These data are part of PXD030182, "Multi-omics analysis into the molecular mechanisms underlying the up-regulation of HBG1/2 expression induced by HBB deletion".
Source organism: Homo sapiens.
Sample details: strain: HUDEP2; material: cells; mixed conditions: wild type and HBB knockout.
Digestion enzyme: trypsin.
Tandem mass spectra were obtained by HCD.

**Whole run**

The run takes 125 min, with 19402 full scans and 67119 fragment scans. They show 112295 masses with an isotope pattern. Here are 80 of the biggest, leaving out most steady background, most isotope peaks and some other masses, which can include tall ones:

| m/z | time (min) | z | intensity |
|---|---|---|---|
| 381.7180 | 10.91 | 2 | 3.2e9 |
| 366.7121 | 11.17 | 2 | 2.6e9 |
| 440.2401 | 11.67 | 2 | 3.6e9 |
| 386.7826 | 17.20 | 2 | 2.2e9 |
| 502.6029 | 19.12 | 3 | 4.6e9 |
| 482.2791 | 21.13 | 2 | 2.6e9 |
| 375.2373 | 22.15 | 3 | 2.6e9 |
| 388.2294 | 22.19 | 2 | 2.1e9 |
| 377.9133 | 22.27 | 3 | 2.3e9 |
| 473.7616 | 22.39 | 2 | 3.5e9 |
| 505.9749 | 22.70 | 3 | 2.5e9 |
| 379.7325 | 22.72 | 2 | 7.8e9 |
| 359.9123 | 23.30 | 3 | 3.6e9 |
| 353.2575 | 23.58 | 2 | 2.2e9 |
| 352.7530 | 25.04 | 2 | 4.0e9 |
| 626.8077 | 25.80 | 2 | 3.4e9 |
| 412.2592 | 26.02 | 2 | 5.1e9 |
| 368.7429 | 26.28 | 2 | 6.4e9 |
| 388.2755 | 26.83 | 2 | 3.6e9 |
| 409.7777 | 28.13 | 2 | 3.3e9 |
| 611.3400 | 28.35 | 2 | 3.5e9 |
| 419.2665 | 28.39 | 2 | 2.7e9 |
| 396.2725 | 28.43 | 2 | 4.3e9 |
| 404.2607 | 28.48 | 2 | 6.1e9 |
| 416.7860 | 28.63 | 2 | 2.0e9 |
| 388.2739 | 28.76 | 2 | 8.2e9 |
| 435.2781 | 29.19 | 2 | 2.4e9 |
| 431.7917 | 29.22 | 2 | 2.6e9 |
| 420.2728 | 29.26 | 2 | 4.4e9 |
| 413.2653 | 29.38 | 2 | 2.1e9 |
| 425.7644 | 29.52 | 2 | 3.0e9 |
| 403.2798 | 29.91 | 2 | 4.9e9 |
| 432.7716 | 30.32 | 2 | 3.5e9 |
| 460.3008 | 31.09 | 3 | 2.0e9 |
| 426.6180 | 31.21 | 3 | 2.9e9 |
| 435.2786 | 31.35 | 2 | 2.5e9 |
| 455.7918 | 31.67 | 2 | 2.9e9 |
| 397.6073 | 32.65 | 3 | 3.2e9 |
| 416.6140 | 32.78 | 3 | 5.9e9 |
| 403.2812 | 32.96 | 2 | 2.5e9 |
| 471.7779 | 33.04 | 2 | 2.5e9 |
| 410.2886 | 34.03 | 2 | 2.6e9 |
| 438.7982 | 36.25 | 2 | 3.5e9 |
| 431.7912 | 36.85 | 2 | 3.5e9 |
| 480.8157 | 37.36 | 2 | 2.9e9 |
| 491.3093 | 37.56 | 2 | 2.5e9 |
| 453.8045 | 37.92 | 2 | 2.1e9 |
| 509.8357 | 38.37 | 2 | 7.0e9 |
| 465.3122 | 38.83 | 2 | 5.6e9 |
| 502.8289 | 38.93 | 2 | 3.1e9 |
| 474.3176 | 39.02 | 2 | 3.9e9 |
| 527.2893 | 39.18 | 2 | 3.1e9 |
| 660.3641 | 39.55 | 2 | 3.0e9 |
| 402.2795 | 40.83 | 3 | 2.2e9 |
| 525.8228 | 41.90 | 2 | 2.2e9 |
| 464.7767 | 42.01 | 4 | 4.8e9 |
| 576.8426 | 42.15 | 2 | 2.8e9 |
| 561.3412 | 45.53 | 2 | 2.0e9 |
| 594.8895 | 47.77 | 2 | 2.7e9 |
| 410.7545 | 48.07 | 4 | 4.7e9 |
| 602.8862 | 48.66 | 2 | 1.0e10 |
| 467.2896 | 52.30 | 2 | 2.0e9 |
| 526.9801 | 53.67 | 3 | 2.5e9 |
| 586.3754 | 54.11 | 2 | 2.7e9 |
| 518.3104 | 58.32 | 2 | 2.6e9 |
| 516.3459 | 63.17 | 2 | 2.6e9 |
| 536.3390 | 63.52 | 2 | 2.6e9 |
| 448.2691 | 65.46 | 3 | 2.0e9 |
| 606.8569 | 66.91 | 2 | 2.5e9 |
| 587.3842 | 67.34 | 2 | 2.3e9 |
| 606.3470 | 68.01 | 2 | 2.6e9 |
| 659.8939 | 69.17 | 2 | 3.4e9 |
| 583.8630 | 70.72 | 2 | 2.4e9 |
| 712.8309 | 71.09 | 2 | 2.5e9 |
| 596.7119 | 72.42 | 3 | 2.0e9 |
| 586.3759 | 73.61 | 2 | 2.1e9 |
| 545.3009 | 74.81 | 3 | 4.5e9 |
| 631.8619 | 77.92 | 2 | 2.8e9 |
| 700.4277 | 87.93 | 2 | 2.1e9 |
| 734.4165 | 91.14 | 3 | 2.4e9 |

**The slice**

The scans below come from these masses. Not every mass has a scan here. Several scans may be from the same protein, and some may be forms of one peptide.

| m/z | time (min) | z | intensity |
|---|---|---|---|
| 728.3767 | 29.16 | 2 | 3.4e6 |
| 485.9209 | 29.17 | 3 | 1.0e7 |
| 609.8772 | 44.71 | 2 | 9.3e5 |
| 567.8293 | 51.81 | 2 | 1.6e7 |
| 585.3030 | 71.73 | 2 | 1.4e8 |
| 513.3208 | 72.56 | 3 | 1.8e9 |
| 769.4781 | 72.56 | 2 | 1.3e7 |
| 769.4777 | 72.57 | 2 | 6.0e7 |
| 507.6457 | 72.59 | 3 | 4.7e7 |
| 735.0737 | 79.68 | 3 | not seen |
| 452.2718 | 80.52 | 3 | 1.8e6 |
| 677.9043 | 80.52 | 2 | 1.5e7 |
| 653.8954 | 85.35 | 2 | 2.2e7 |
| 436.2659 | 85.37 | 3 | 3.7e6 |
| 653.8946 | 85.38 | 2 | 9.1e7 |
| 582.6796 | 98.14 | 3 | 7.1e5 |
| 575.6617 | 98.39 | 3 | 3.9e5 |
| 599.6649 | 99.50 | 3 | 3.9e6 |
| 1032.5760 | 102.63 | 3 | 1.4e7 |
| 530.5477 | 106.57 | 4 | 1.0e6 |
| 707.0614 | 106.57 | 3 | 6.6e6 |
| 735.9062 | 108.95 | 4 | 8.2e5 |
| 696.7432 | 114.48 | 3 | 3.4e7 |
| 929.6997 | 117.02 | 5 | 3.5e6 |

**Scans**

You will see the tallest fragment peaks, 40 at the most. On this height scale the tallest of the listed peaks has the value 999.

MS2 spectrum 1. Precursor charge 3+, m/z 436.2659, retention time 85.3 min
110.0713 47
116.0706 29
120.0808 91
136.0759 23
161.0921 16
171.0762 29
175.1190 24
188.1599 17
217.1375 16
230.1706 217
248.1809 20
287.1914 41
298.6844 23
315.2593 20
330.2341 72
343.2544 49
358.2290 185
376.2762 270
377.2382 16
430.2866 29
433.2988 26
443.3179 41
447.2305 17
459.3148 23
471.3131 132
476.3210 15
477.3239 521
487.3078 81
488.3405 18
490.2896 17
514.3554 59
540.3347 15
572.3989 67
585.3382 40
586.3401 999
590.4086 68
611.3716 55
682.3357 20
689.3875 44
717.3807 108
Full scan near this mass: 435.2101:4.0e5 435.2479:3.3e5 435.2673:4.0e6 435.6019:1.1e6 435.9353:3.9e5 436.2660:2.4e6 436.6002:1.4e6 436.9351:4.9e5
Peak identities:
whole tag	230.1706
b1+	287.1914
a2+	330.2341
b2+	358.2290
y1+	376.2762
a3+	443.3179
y2-H2O+	459.3148
b3+	471.3131
y2+	477.3239
y3-H2O+	572.3989
b4+	586.3401
y3+	590.4086
a5+	689.3875
b5+	717.3807
Candidate peptides:
1. [+229.1629]-GALDMLTK[+229.1629] - confident

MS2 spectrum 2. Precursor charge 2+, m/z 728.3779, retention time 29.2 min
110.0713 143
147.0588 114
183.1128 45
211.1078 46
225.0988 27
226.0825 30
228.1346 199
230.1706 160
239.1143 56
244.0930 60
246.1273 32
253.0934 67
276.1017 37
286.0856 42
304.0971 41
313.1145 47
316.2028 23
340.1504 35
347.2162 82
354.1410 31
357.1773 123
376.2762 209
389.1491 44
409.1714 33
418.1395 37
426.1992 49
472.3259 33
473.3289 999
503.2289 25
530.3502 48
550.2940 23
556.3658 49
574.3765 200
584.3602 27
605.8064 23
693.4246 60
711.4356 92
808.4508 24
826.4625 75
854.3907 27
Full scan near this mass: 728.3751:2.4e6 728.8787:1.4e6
Peak identities:
imm(H)	110.0713
b2-NH3+	211.1078
int DH-CO	225.0988
int NE-H2O	226.0825
b2+	228.1346
whole tag	230.1706
int HT	239.1143
int NE	244.0930
int DH	253.0934
int EC[+71.0371]-CO	276.1017
int EC[+71.0371]-H2O	286.0856
int EC[+71.0371]	304.0971
b3-NH3+	340.1504
int DHT	354.1410
b3+	357.1773
y1+	376.2762
int C[+71.0371]VD	389.1491
int NEC[+71.0371]	418.1395
y2+	473.3289
y7++	550.2940
y3-H2O+	556.3658
y3+	574.3765
y8-H2O++	605.8064
y4-H2O+	693.4246
y4+	711.4356
y5-H2O+	808.4508
y5+	826.4625
Candidate peptides:
1. LNEC[+71.0371]VDHTPK[+229.1629] - probable

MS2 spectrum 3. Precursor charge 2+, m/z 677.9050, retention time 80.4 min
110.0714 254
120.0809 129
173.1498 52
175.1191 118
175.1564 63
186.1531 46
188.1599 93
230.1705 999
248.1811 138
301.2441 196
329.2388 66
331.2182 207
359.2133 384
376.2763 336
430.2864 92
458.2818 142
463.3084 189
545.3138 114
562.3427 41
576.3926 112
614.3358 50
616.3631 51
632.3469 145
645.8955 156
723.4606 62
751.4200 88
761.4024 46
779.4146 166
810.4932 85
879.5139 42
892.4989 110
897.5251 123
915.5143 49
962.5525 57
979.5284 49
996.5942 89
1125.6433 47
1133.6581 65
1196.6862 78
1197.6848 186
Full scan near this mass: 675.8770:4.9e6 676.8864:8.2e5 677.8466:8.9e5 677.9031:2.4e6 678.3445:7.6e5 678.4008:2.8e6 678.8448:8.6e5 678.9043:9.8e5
Peak identities:
imm(F)	120.0809
whole tag	230.1705
a1+	331.2182
b1+	359.2133
y1+	376.2763
a2+	430.2864
b2+	458.2818
y2+	463.3084
b3+	545.3138
y3+	576.3926
b4-H2O+	614.3358
b4+	632.3469
y4+	723.4606
a5+	751.4200
b5-H2O+	761.4024
b5+	779.4146
y5+	810.4932
y6-H2O+	879.5139
b6+	892.4989
y6+	897.5251
b7+	979.5284
y7+	996.5942
Candidate peptides:
1. [+229.1629]-EVSSFLSK[+229.1629] - confident

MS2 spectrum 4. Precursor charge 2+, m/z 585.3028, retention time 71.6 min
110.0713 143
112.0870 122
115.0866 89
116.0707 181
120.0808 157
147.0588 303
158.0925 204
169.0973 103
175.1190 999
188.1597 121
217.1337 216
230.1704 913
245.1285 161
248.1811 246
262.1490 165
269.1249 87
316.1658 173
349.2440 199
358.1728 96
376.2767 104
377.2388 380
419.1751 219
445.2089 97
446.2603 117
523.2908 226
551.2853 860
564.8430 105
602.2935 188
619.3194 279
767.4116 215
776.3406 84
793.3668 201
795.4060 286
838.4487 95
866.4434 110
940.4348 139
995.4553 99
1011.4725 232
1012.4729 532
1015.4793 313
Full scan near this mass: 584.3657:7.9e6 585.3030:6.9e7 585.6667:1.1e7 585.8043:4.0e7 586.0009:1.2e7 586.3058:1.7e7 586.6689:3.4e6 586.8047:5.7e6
Peak identities:
imm(R-NH3)	112.0870
imm(F)	120.0808
y1-NH3+	158.0925
y1+	175.1190
int PF-CO	217.1337
whole tag	230.1704
int PF	245.1285
int PFA	316.1658
a1+	349.2440
y3-NH3+	358.1728
b1+	377.2388
int C[+71.0371]PF	419.1751
int PFAE	445.2089
a2+	523.2908
b2+	551.2853
y5-NH3+	602.2935
y5+	619.3194
a4+	767.4116
y6-NH3+	776.3406
y6+	793.3668
b4+	795.4060
a5+	838.4487
b5+	866.4434
Candidate peptides:
1. [+229.1629]-FC[+71.0371]PFAER - probable

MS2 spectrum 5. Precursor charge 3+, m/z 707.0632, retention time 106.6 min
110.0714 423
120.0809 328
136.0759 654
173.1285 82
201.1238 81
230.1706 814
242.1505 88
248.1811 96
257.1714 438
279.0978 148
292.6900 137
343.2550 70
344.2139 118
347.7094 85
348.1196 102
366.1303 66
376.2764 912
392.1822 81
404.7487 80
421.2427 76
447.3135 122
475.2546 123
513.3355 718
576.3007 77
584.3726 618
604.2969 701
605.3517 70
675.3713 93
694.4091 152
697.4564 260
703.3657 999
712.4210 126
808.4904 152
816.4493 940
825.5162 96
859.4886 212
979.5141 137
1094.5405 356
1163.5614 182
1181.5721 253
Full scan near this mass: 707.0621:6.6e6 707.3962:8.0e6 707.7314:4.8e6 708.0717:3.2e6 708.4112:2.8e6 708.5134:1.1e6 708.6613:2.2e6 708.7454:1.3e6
Peak identities:
imm(H)	110.0714
imm(Y)	136.0759
int SL-CO	173.1285
int SL	201.1238
whole tag	230.1706
int LQ	242.1505
y2++	257.1714
int YD	279.0978
y3++	292.6900
b1+	344.2139
int YDS-H2O	348.1196
int YDS	366.1303
y1+	376.2764
int LYD	392.1822
y5-NH3++	404.7487
b2+	475.2546
y2+	513.3355
a3+	576.3007
y3+	584.3726
b3+	604.2969
a4+	675.3713
y4+	697.4564
b4+	703.3657
y5-NH3+	808.4904
b5+	816.4493
y5+	825.5162
b6+	979.5141
b7+	1094.5405
b8-H2O+	1163.5614
b8+	1181.5721
Candidate peptides:
1. [+229.1629]-NMEVLYDSLQLAHK[+229.1629] - confident

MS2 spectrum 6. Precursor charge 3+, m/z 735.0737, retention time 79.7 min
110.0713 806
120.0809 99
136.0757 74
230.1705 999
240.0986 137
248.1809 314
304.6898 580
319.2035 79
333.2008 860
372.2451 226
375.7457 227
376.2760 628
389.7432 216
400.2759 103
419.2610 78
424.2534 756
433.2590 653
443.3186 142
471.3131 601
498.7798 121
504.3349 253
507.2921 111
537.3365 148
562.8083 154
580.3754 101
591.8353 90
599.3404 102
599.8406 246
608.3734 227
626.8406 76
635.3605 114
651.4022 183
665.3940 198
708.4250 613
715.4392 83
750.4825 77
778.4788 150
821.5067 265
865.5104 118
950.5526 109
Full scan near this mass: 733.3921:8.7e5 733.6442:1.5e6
Peak identities:
imm(H)	110.0713
imm(F)	120.0809
whole tag	230.1705
b4++	304.6898
b5++	333.2008
b2+	372.2451
y1+	376.2760
b6++	389.7432
b7-H2O++	424.2534
b7++	433.2590
a3+	443.3186
b3+	471.3131
b8++	498.7798
y2+	504.3349
b9++	562.8083
a4+	580.3754
b4+	608.3734
b10++	626.8406
y3+	651.4022
b5+	665.3940
y4+	708.4250
a6+	750.4825
b6+	778.4788
y5+	821.5067
b7+	865.5104
y6+	950.5526
Candidate peptides:
1. [+229.1629]-AAVHGLSMQQEIGFQK[+229.1629] isolated at M+1 - probable

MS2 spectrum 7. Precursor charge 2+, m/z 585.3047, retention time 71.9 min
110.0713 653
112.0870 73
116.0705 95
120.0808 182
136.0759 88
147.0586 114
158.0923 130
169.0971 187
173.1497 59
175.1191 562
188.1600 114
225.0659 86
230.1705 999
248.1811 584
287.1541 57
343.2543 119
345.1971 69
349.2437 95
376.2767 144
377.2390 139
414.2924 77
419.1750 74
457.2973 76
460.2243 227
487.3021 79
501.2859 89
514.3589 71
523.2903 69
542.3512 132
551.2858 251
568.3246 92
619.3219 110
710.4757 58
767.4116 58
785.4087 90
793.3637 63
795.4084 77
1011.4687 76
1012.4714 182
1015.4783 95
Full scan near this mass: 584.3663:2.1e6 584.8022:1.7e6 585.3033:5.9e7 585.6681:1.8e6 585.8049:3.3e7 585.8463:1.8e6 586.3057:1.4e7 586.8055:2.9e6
Same precursor as scan 4 and at about the same time. Shared peaks include that scan's b1+, b2+, b4+, y1+, y5+ and y6+.
Peak identities:
imm(R-NH3)	112.0870
imm(F)	120.0808
y1-NH3+	158.0923
y1+	175.1191
whole tag	230.1705
a1+	349.2437
b1+	377.2390
int C[+71.0371]PF	419.1750
a2+	523.2903
b2+	551.2858
y5+	619.3219
a4+	767.4116
y6+	793.3637
b4+	795.4084
Candidate peptides:
1. [+229.1629]-FC[+71.0371]PFAER - probable

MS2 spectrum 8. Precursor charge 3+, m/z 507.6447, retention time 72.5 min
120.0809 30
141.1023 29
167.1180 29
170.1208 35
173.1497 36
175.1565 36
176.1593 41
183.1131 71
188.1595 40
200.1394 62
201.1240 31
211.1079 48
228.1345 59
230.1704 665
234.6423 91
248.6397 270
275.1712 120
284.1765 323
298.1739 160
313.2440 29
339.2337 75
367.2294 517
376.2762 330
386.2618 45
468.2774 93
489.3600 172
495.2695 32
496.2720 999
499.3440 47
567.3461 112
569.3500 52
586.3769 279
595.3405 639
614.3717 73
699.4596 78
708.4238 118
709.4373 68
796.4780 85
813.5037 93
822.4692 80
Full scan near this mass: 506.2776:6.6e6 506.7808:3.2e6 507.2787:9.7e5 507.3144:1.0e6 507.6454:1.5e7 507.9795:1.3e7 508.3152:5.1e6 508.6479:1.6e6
Peak identities:
int IN[-17.0265]-CO	183.1131
int IN-CO	200.1394
int IN[-17.0265]	211.1079
int IN	228.1345
whole tag	230.1704
b2++	248.6397
b3++	298.1739
a1+	339.2337
b1+	367.2294
y1+	376.2762
b6++	468.2774
y2+	489.3600
b2+	496.2720
a3+	567.3461
y3-NH3+	569.3500
y3+	586.3769
b3+	595.3405
y4+	699.4596
b4+	708.4238
y5-NH3+	796.4780
y5+	813.5037
b5+	822.4692
Candidate peptides:
1. [+229.1629]-HEVININ[-17.0265]LK[+229.1629] - likely

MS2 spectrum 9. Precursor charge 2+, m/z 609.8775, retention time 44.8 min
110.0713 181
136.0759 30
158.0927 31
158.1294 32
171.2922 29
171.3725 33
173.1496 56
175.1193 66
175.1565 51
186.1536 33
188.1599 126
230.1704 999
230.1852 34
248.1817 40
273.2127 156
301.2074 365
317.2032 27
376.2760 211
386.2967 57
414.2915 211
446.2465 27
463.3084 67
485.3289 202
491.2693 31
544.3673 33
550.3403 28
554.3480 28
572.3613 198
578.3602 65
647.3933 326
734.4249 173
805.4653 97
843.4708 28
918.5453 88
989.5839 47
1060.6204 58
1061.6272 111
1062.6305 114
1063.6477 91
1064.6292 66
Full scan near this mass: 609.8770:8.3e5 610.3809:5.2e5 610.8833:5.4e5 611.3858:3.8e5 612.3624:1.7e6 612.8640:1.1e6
Peak identities:
whole tag	230.1704
a1+	273.2127
b1+	301.2074
y1+	376.2760
a2+	386.2967
b2+	414.2915
y2+	463.3084
b3+	485.3289
a4+	544.3673
y3+	550.3403
b4-H2O+	554.3480
b4+	572.3613
y4+	647.3933
y5+	734.4249
y6+	805.4653
b7+	843.4708
y7+	918.5453
Candidate peptides:
1. [+229.1629]-ALASPSSK[+229.1629] - confident

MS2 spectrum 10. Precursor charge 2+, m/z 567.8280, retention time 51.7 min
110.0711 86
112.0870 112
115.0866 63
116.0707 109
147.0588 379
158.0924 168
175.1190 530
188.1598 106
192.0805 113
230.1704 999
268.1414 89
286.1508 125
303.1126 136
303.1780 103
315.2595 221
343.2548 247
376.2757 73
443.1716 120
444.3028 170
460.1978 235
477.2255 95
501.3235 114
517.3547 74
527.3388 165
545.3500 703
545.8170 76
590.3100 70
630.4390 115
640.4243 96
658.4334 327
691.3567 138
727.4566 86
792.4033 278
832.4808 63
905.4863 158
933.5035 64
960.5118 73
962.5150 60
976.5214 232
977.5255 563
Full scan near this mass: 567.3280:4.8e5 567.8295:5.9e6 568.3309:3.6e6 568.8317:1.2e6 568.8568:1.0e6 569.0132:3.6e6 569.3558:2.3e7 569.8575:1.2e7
Peak identities:
imm(R-NH3)	112.0870
y1-NH3+	158.0924
y1+	175.1190
whole tag	230.1704
y2-NH3+	286.1508
int C[+71.0371]Q	303.1126
y2+	303.1780
a1+	315.2595
b1+	343.2548
b2+	444.3028
y3-NH3+	460.1978
y3+	477.2255
a3+	517.3547
b3-H2O+	527.3388
b3+	545.3500
y4+	590.3100
a4+	630.4390
b4-H2O+	640.4243
b4+	658.4334
y5+	691.3567
y6+	792.4033
b5+	832.4808
Candidate peptides:
1. [+229.1629]-LTTIC[+71.0371]QR - probable

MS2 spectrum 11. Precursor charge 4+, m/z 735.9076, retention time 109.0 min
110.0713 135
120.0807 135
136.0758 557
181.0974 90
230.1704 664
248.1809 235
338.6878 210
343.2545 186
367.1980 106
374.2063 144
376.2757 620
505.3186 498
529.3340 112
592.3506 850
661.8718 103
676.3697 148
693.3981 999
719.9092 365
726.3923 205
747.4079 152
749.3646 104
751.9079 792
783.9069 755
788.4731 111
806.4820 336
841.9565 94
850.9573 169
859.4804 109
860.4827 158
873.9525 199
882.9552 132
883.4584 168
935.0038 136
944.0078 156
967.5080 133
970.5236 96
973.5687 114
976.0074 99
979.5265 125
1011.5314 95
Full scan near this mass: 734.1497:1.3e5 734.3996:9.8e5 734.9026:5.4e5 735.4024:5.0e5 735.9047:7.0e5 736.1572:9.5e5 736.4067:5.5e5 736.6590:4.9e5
Peak identities:
whole tag	230.1704
y4-NH3++	338.6878
b1+	343.2545
y1+	376.2757
y2+	505.3186
b2+	529.3340
y3+	592.3506
b7++	661.8718
b3+	676.3697
y4+	693.3981
precursor-CH4SO++++	719.9092
b8++	726.3923
b4+	747.4079
b9++	783.9069
y5-H2O+	788.4731
y5+	806.4820
b11-H2O++	873.9525
b11++	882.9552
b11++ iso1	883.4584
y7-NH3+	973.5687
b13++	976.0074
b14++	1011.5314
Candidate peptides:
1. [+229.1629]-LWM[+15.9949]AAM[+15.9949]K[+229.1629]EDPTVSALLTSEK[+229.1629] - confident

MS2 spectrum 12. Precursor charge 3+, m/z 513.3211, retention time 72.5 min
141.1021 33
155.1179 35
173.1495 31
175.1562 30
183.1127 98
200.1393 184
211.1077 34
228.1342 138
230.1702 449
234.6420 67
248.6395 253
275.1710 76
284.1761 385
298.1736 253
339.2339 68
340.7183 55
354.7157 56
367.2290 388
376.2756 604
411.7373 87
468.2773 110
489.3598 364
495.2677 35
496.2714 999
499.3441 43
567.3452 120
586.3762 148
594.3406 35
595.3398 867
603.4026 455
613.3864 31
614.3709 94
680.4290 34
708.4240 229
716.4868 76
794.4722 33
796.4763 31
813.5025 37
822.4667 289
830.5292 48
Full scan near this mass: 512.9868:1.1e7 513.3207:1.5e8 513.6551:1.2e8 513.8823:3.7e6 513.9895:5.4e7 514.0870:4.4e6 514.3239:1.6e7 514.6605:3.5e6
Peak identities:
int IN-CO	200.1393
int IN	228.1342
whole tag	230.1702
b2++	248.6395
b3++	298.1736
a1+	339.2339
b4++	354.7157
b1+	367.2290
y1+	376.2756
b5++	411.7373
b6++	468.2773
y2+	489.3598
b2+	496.2714
a3+	567.3452
b3+	595.3398
y3+	603.4026
a4+	680.4290
b4+	708.4240
y4+	716.4868
a5+	794.4722
y5-NH3+	813.5025
b5+	822.4667
y5+	830.5292
Candidate peptides:
1. [+229.1629]-HEVININLK[+229.1629] - confident

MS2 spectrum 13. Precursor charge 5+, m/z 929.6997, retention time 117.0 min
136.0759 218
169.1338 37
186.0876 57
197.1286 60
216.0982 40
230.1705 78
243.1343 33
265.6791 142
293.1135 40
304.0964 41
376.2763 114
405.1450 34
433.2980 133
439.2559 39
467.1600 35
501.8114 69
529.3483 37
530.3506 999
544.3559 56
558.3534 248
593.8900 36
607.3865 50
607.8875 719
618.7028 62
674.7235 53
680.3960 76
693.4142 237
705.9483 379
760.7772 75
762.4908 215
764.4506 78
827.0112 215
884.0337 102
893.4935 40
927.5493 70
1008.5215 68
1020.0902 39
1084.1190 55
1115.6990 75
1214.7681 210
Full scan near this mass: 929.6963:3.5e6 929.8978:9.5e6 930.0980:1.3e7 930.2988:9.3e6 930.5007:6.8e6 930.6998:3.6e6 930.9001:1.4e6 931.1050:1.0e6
Peak identities:
imm(Y)	136.0759
int VP-CO	169.1338
int QG	186.0876
int VP	197.1286
int SQ	216.0982
whole tag	230.1705
int LE	243.1343
y3++	265.6791
int YE	293.1135
int C[+71.0371]E	304.0964
y1+	376.2763
int TC[+71.0371]E	405.1450
y2+	433.2980
int PVLE	439.2559
int C[+71.0371]EY	467.1600
b5++	501.8114
y3+	530.3506
b6++	558.3534
b7++	607.8875
y4+	693.4142
b9++	705.9483
b10++	762.4908
y5+	764.4506
b11++	827.0112
b12++	884.0337
y6+	893.4935
b13++	927.5493
y7+	1008.5215
b15++	1020.0902
b16++	1084.1190
b6+	1115.6990
b7+	1214.7681
Candidate peptides:
1. [+229.1629]-K[+229.1629]NPFGLVPVLENSQGQLIYESAITC[+71.0371]EYLDEAYPGK[+229.1629] - probable

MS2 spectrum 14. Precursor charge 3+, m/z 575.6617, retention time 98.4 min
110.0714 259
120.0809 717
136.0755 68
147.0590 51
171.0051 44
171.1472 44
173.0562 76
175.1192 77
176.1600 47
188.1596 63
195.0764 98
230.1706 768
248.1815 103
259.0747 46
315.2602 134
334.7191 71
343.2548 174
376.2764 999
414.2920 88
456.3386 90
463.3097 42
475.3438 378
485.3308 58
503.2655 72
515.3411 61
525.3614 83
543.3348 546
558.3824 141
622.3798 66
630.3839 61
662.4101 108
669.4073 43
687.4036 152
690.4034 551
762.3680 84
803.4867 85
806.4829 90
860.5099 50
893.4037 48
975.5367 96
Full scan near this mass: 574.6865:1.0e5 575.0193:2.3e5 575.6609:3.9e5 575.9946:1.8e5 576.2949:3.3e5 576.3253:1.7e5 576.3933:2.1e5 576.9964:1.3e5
Peak identities:
imm(F)	120.0809
int GD	173.0562
whole tag	230.1706
a1+	315.2602
b1+	343.2548
y1+	376.2764
b2+	414.2920
y2+	475.3438
a3+	515.3411
b3+	543.3348
y3-CH4SO+	558.3824
y3+	622.3798
a4+	662.4101
b4+	690.4034
b5+	803.4867
b6+	860.5099
b7+	975.5367
Candidate peptides:
1. [+229.1629]-LAEFLGDQM[+15.9949]VK[+229.1629] - confident

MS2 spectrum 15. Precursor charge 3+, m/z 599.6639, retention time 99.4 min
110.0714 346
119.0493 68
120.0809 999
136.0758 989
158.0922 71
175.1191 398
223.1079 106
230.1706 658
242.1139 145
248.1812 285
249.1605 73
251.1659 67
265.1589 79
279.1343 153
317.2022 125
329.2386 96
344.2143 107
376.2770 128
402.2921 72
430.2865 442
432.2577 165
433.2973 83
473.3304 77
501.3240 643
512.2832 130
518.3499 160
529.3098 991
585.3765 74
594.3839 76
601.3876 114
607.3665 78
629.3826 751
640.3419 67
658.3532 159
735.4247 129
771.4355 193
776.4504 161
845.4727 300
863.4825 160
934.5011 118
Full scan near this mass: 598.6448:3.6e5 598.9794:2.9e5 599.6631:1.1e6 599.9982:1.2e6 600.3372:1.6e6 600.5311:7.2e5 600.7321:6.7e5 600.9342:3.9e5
Peak identities:
imm(F)	120.0809
imm(Y)	136.0758
y1-NH3+	158.0922
y1+	175.1191
whole tag	230.1706
int PGS	242.1139
y5++	265.1589
b1+	317.2022
a2+	402.2921
b2+	430.2865
y4+	432.2577
a3+	473.3304
b3+	501.3240
y5-NH3+	512.2832
y5+	529.3098
a4+	601.3876
b4+	629.3826
y6-H2O+	640.3419
y6+	658.3532
y7+	771.4355
b5+	776.4504
b6-H2O+	845.4727
b6+	863.4825
y8+	934.5011
Candidate peptides:
1. [+229.1629]-SLAQFSYLEPGSIR - confident

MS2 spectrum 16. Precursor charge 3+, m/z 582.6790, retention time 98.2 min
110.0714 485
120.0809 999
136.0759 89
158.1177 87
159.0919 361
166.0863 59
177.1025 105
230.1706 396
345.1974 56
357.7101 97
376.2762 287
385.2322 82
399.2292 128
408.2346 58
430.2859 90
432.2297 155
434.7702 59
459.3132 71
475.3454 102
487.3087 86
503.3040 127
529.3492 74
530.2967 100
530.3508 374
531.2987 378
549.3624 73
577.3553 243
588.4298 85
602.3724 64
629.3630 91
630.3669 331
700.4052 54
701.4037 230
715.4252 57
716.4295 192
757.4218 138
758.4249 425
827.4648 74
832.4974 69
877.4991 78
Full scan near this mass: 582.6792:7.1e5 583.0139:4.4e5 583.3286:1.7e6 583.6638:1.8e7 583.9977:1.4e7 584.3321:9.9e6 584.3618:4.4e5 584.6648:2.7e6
Peak identities:
imm(H)	110.0714
imm(F)	120.0809
whole tag	230.1706
b4++	357.7101
y1+	376.2762
b5-H2O++	399.2292
b5++	408.2346
b2+	430.2859
y2+	475.3454
a3+	549.3624
b3+	577.3553
y3+	588.4298
y5+	832.4974
Candidate peptides:
1. [+229.1629]-LSFHTVEDLVK[+229.1629] - confident

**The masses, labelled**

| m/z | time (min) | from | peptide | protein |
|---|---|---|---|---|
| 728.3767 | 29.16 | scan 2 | LNEC[+71.0371]VDHTPK[+229.1629] | GSTO1 |
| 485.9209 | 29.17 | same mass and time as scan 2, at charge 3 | LNEC[+71.0371]VDHTPK[+229.1629] | GSTO1 |
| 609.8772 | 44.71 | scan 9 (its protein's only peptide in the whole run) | [+229.1629]-ALASPSSK[+229.1629] | CEP95 (rests on one peptide) |
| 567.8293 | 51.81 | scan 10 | [+229.1629]-LTTIC[+71.0371]QR | POLE |
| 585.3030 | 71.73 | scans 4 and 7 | [+229.1629]-FC[+71.0371]PFAER | GSTO1 |
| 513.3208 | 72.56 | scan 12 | [+229.1629]-HEVININLK[+229.1629] | GSTO1 |
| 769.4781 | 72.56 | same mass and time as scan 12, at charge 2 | [+229.1629]-HEVININLK[+229.1629] | GSTO1 |
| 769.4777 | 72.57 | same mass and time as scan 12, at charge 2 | [+229.1629]-HEVININLK[+229.1629] | GSTO1 |
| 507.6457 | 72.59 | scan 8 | [+229.1629]-HEVININ[-17.0265]LK[+229.1629] (uncertain) | GSTO1, if the peptide is right |
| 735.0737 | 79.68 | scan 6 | [+229.1629]-AAVHGLSMQQEIGFQK[+229.1629] isolated at M+1 | POLE |
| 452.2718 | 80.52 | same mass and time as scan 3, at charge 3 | [+229.1629]-EVSSFLSK[+229.1629] | POLE |
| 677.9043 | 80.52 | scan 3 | [+229.1629]-EVSSFLSK[+229.1629] | POLE |
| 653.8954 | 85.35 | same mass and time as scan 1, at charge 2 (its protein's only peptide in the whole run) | [+229.1629]-GALDMLTK[+229.1629] | DCXR (rests on one peptide) |
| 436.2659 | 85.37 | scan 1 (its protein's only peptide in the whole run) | [+229.1629]-GALDMLTK[+229.1629] | DCXR (rests on one peptide) |
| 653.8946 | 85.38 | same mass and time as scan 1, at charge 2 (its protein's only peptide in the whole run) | [+229.1629]-GALDMLTK[+229.1629] | DCXR (rests on one peptide) |
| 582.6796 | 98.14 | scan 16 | [+229.1629]-LSFHTVEDLVK[+229.1629] | POLE |
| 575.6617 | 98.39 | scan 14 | [+229.1629]-LAEFLGDQM[+15.9949]VK[+229.1629] | POLE |
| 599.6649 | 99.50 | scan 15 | [+229.1629]-SLAQFSYLEPGSIR | POLE |
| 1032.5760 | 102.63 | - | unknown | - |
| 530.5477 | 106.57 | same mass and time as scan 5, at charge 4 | [+229.1629]-NMEVLYDSLQLAHK[+229.1629] | POLE |
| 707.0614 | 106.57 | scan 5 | [+229.1629]-NMEVLYDSLQLAHK[+229.1629] | POLE |
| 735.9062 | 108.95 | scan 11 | [+229.1629]-LWM[+15.9949]AAM[+15.9949]K[+229.1629]EDPTVSALLTSEK[+229.1629] | GSTO1 |
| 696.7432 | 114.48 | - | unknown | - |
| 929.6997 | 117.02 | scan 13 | [+229.1629]-K[+229.1629]NPFGLVPVLENSQGQLIYESAITC[+71.0371]EYLDEAYPGK[+229.1629] | GSTO1 |

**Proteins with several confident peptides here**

- Scans 2, 4, 7, 11, 12 and 13: 5 peptides of Glutathione S-transferase omega-1 (GSTO1, P78417). These scans cover residues 31-37, 49-57, 66-100, 189-198 and 201-220 of its 241 residues. Scan 8 may belong here too.
- Scans 3, 5, 6, 10, 14, 15 and 16: 7 peptides of DNA polymerase epsilon catalytic subunit A (POLE, Q07864). These scans cover residues 115-122, 155-165, 376-391, 743-749, 796-809, 1060-1070 and 1472-1485 of its 2286 residues.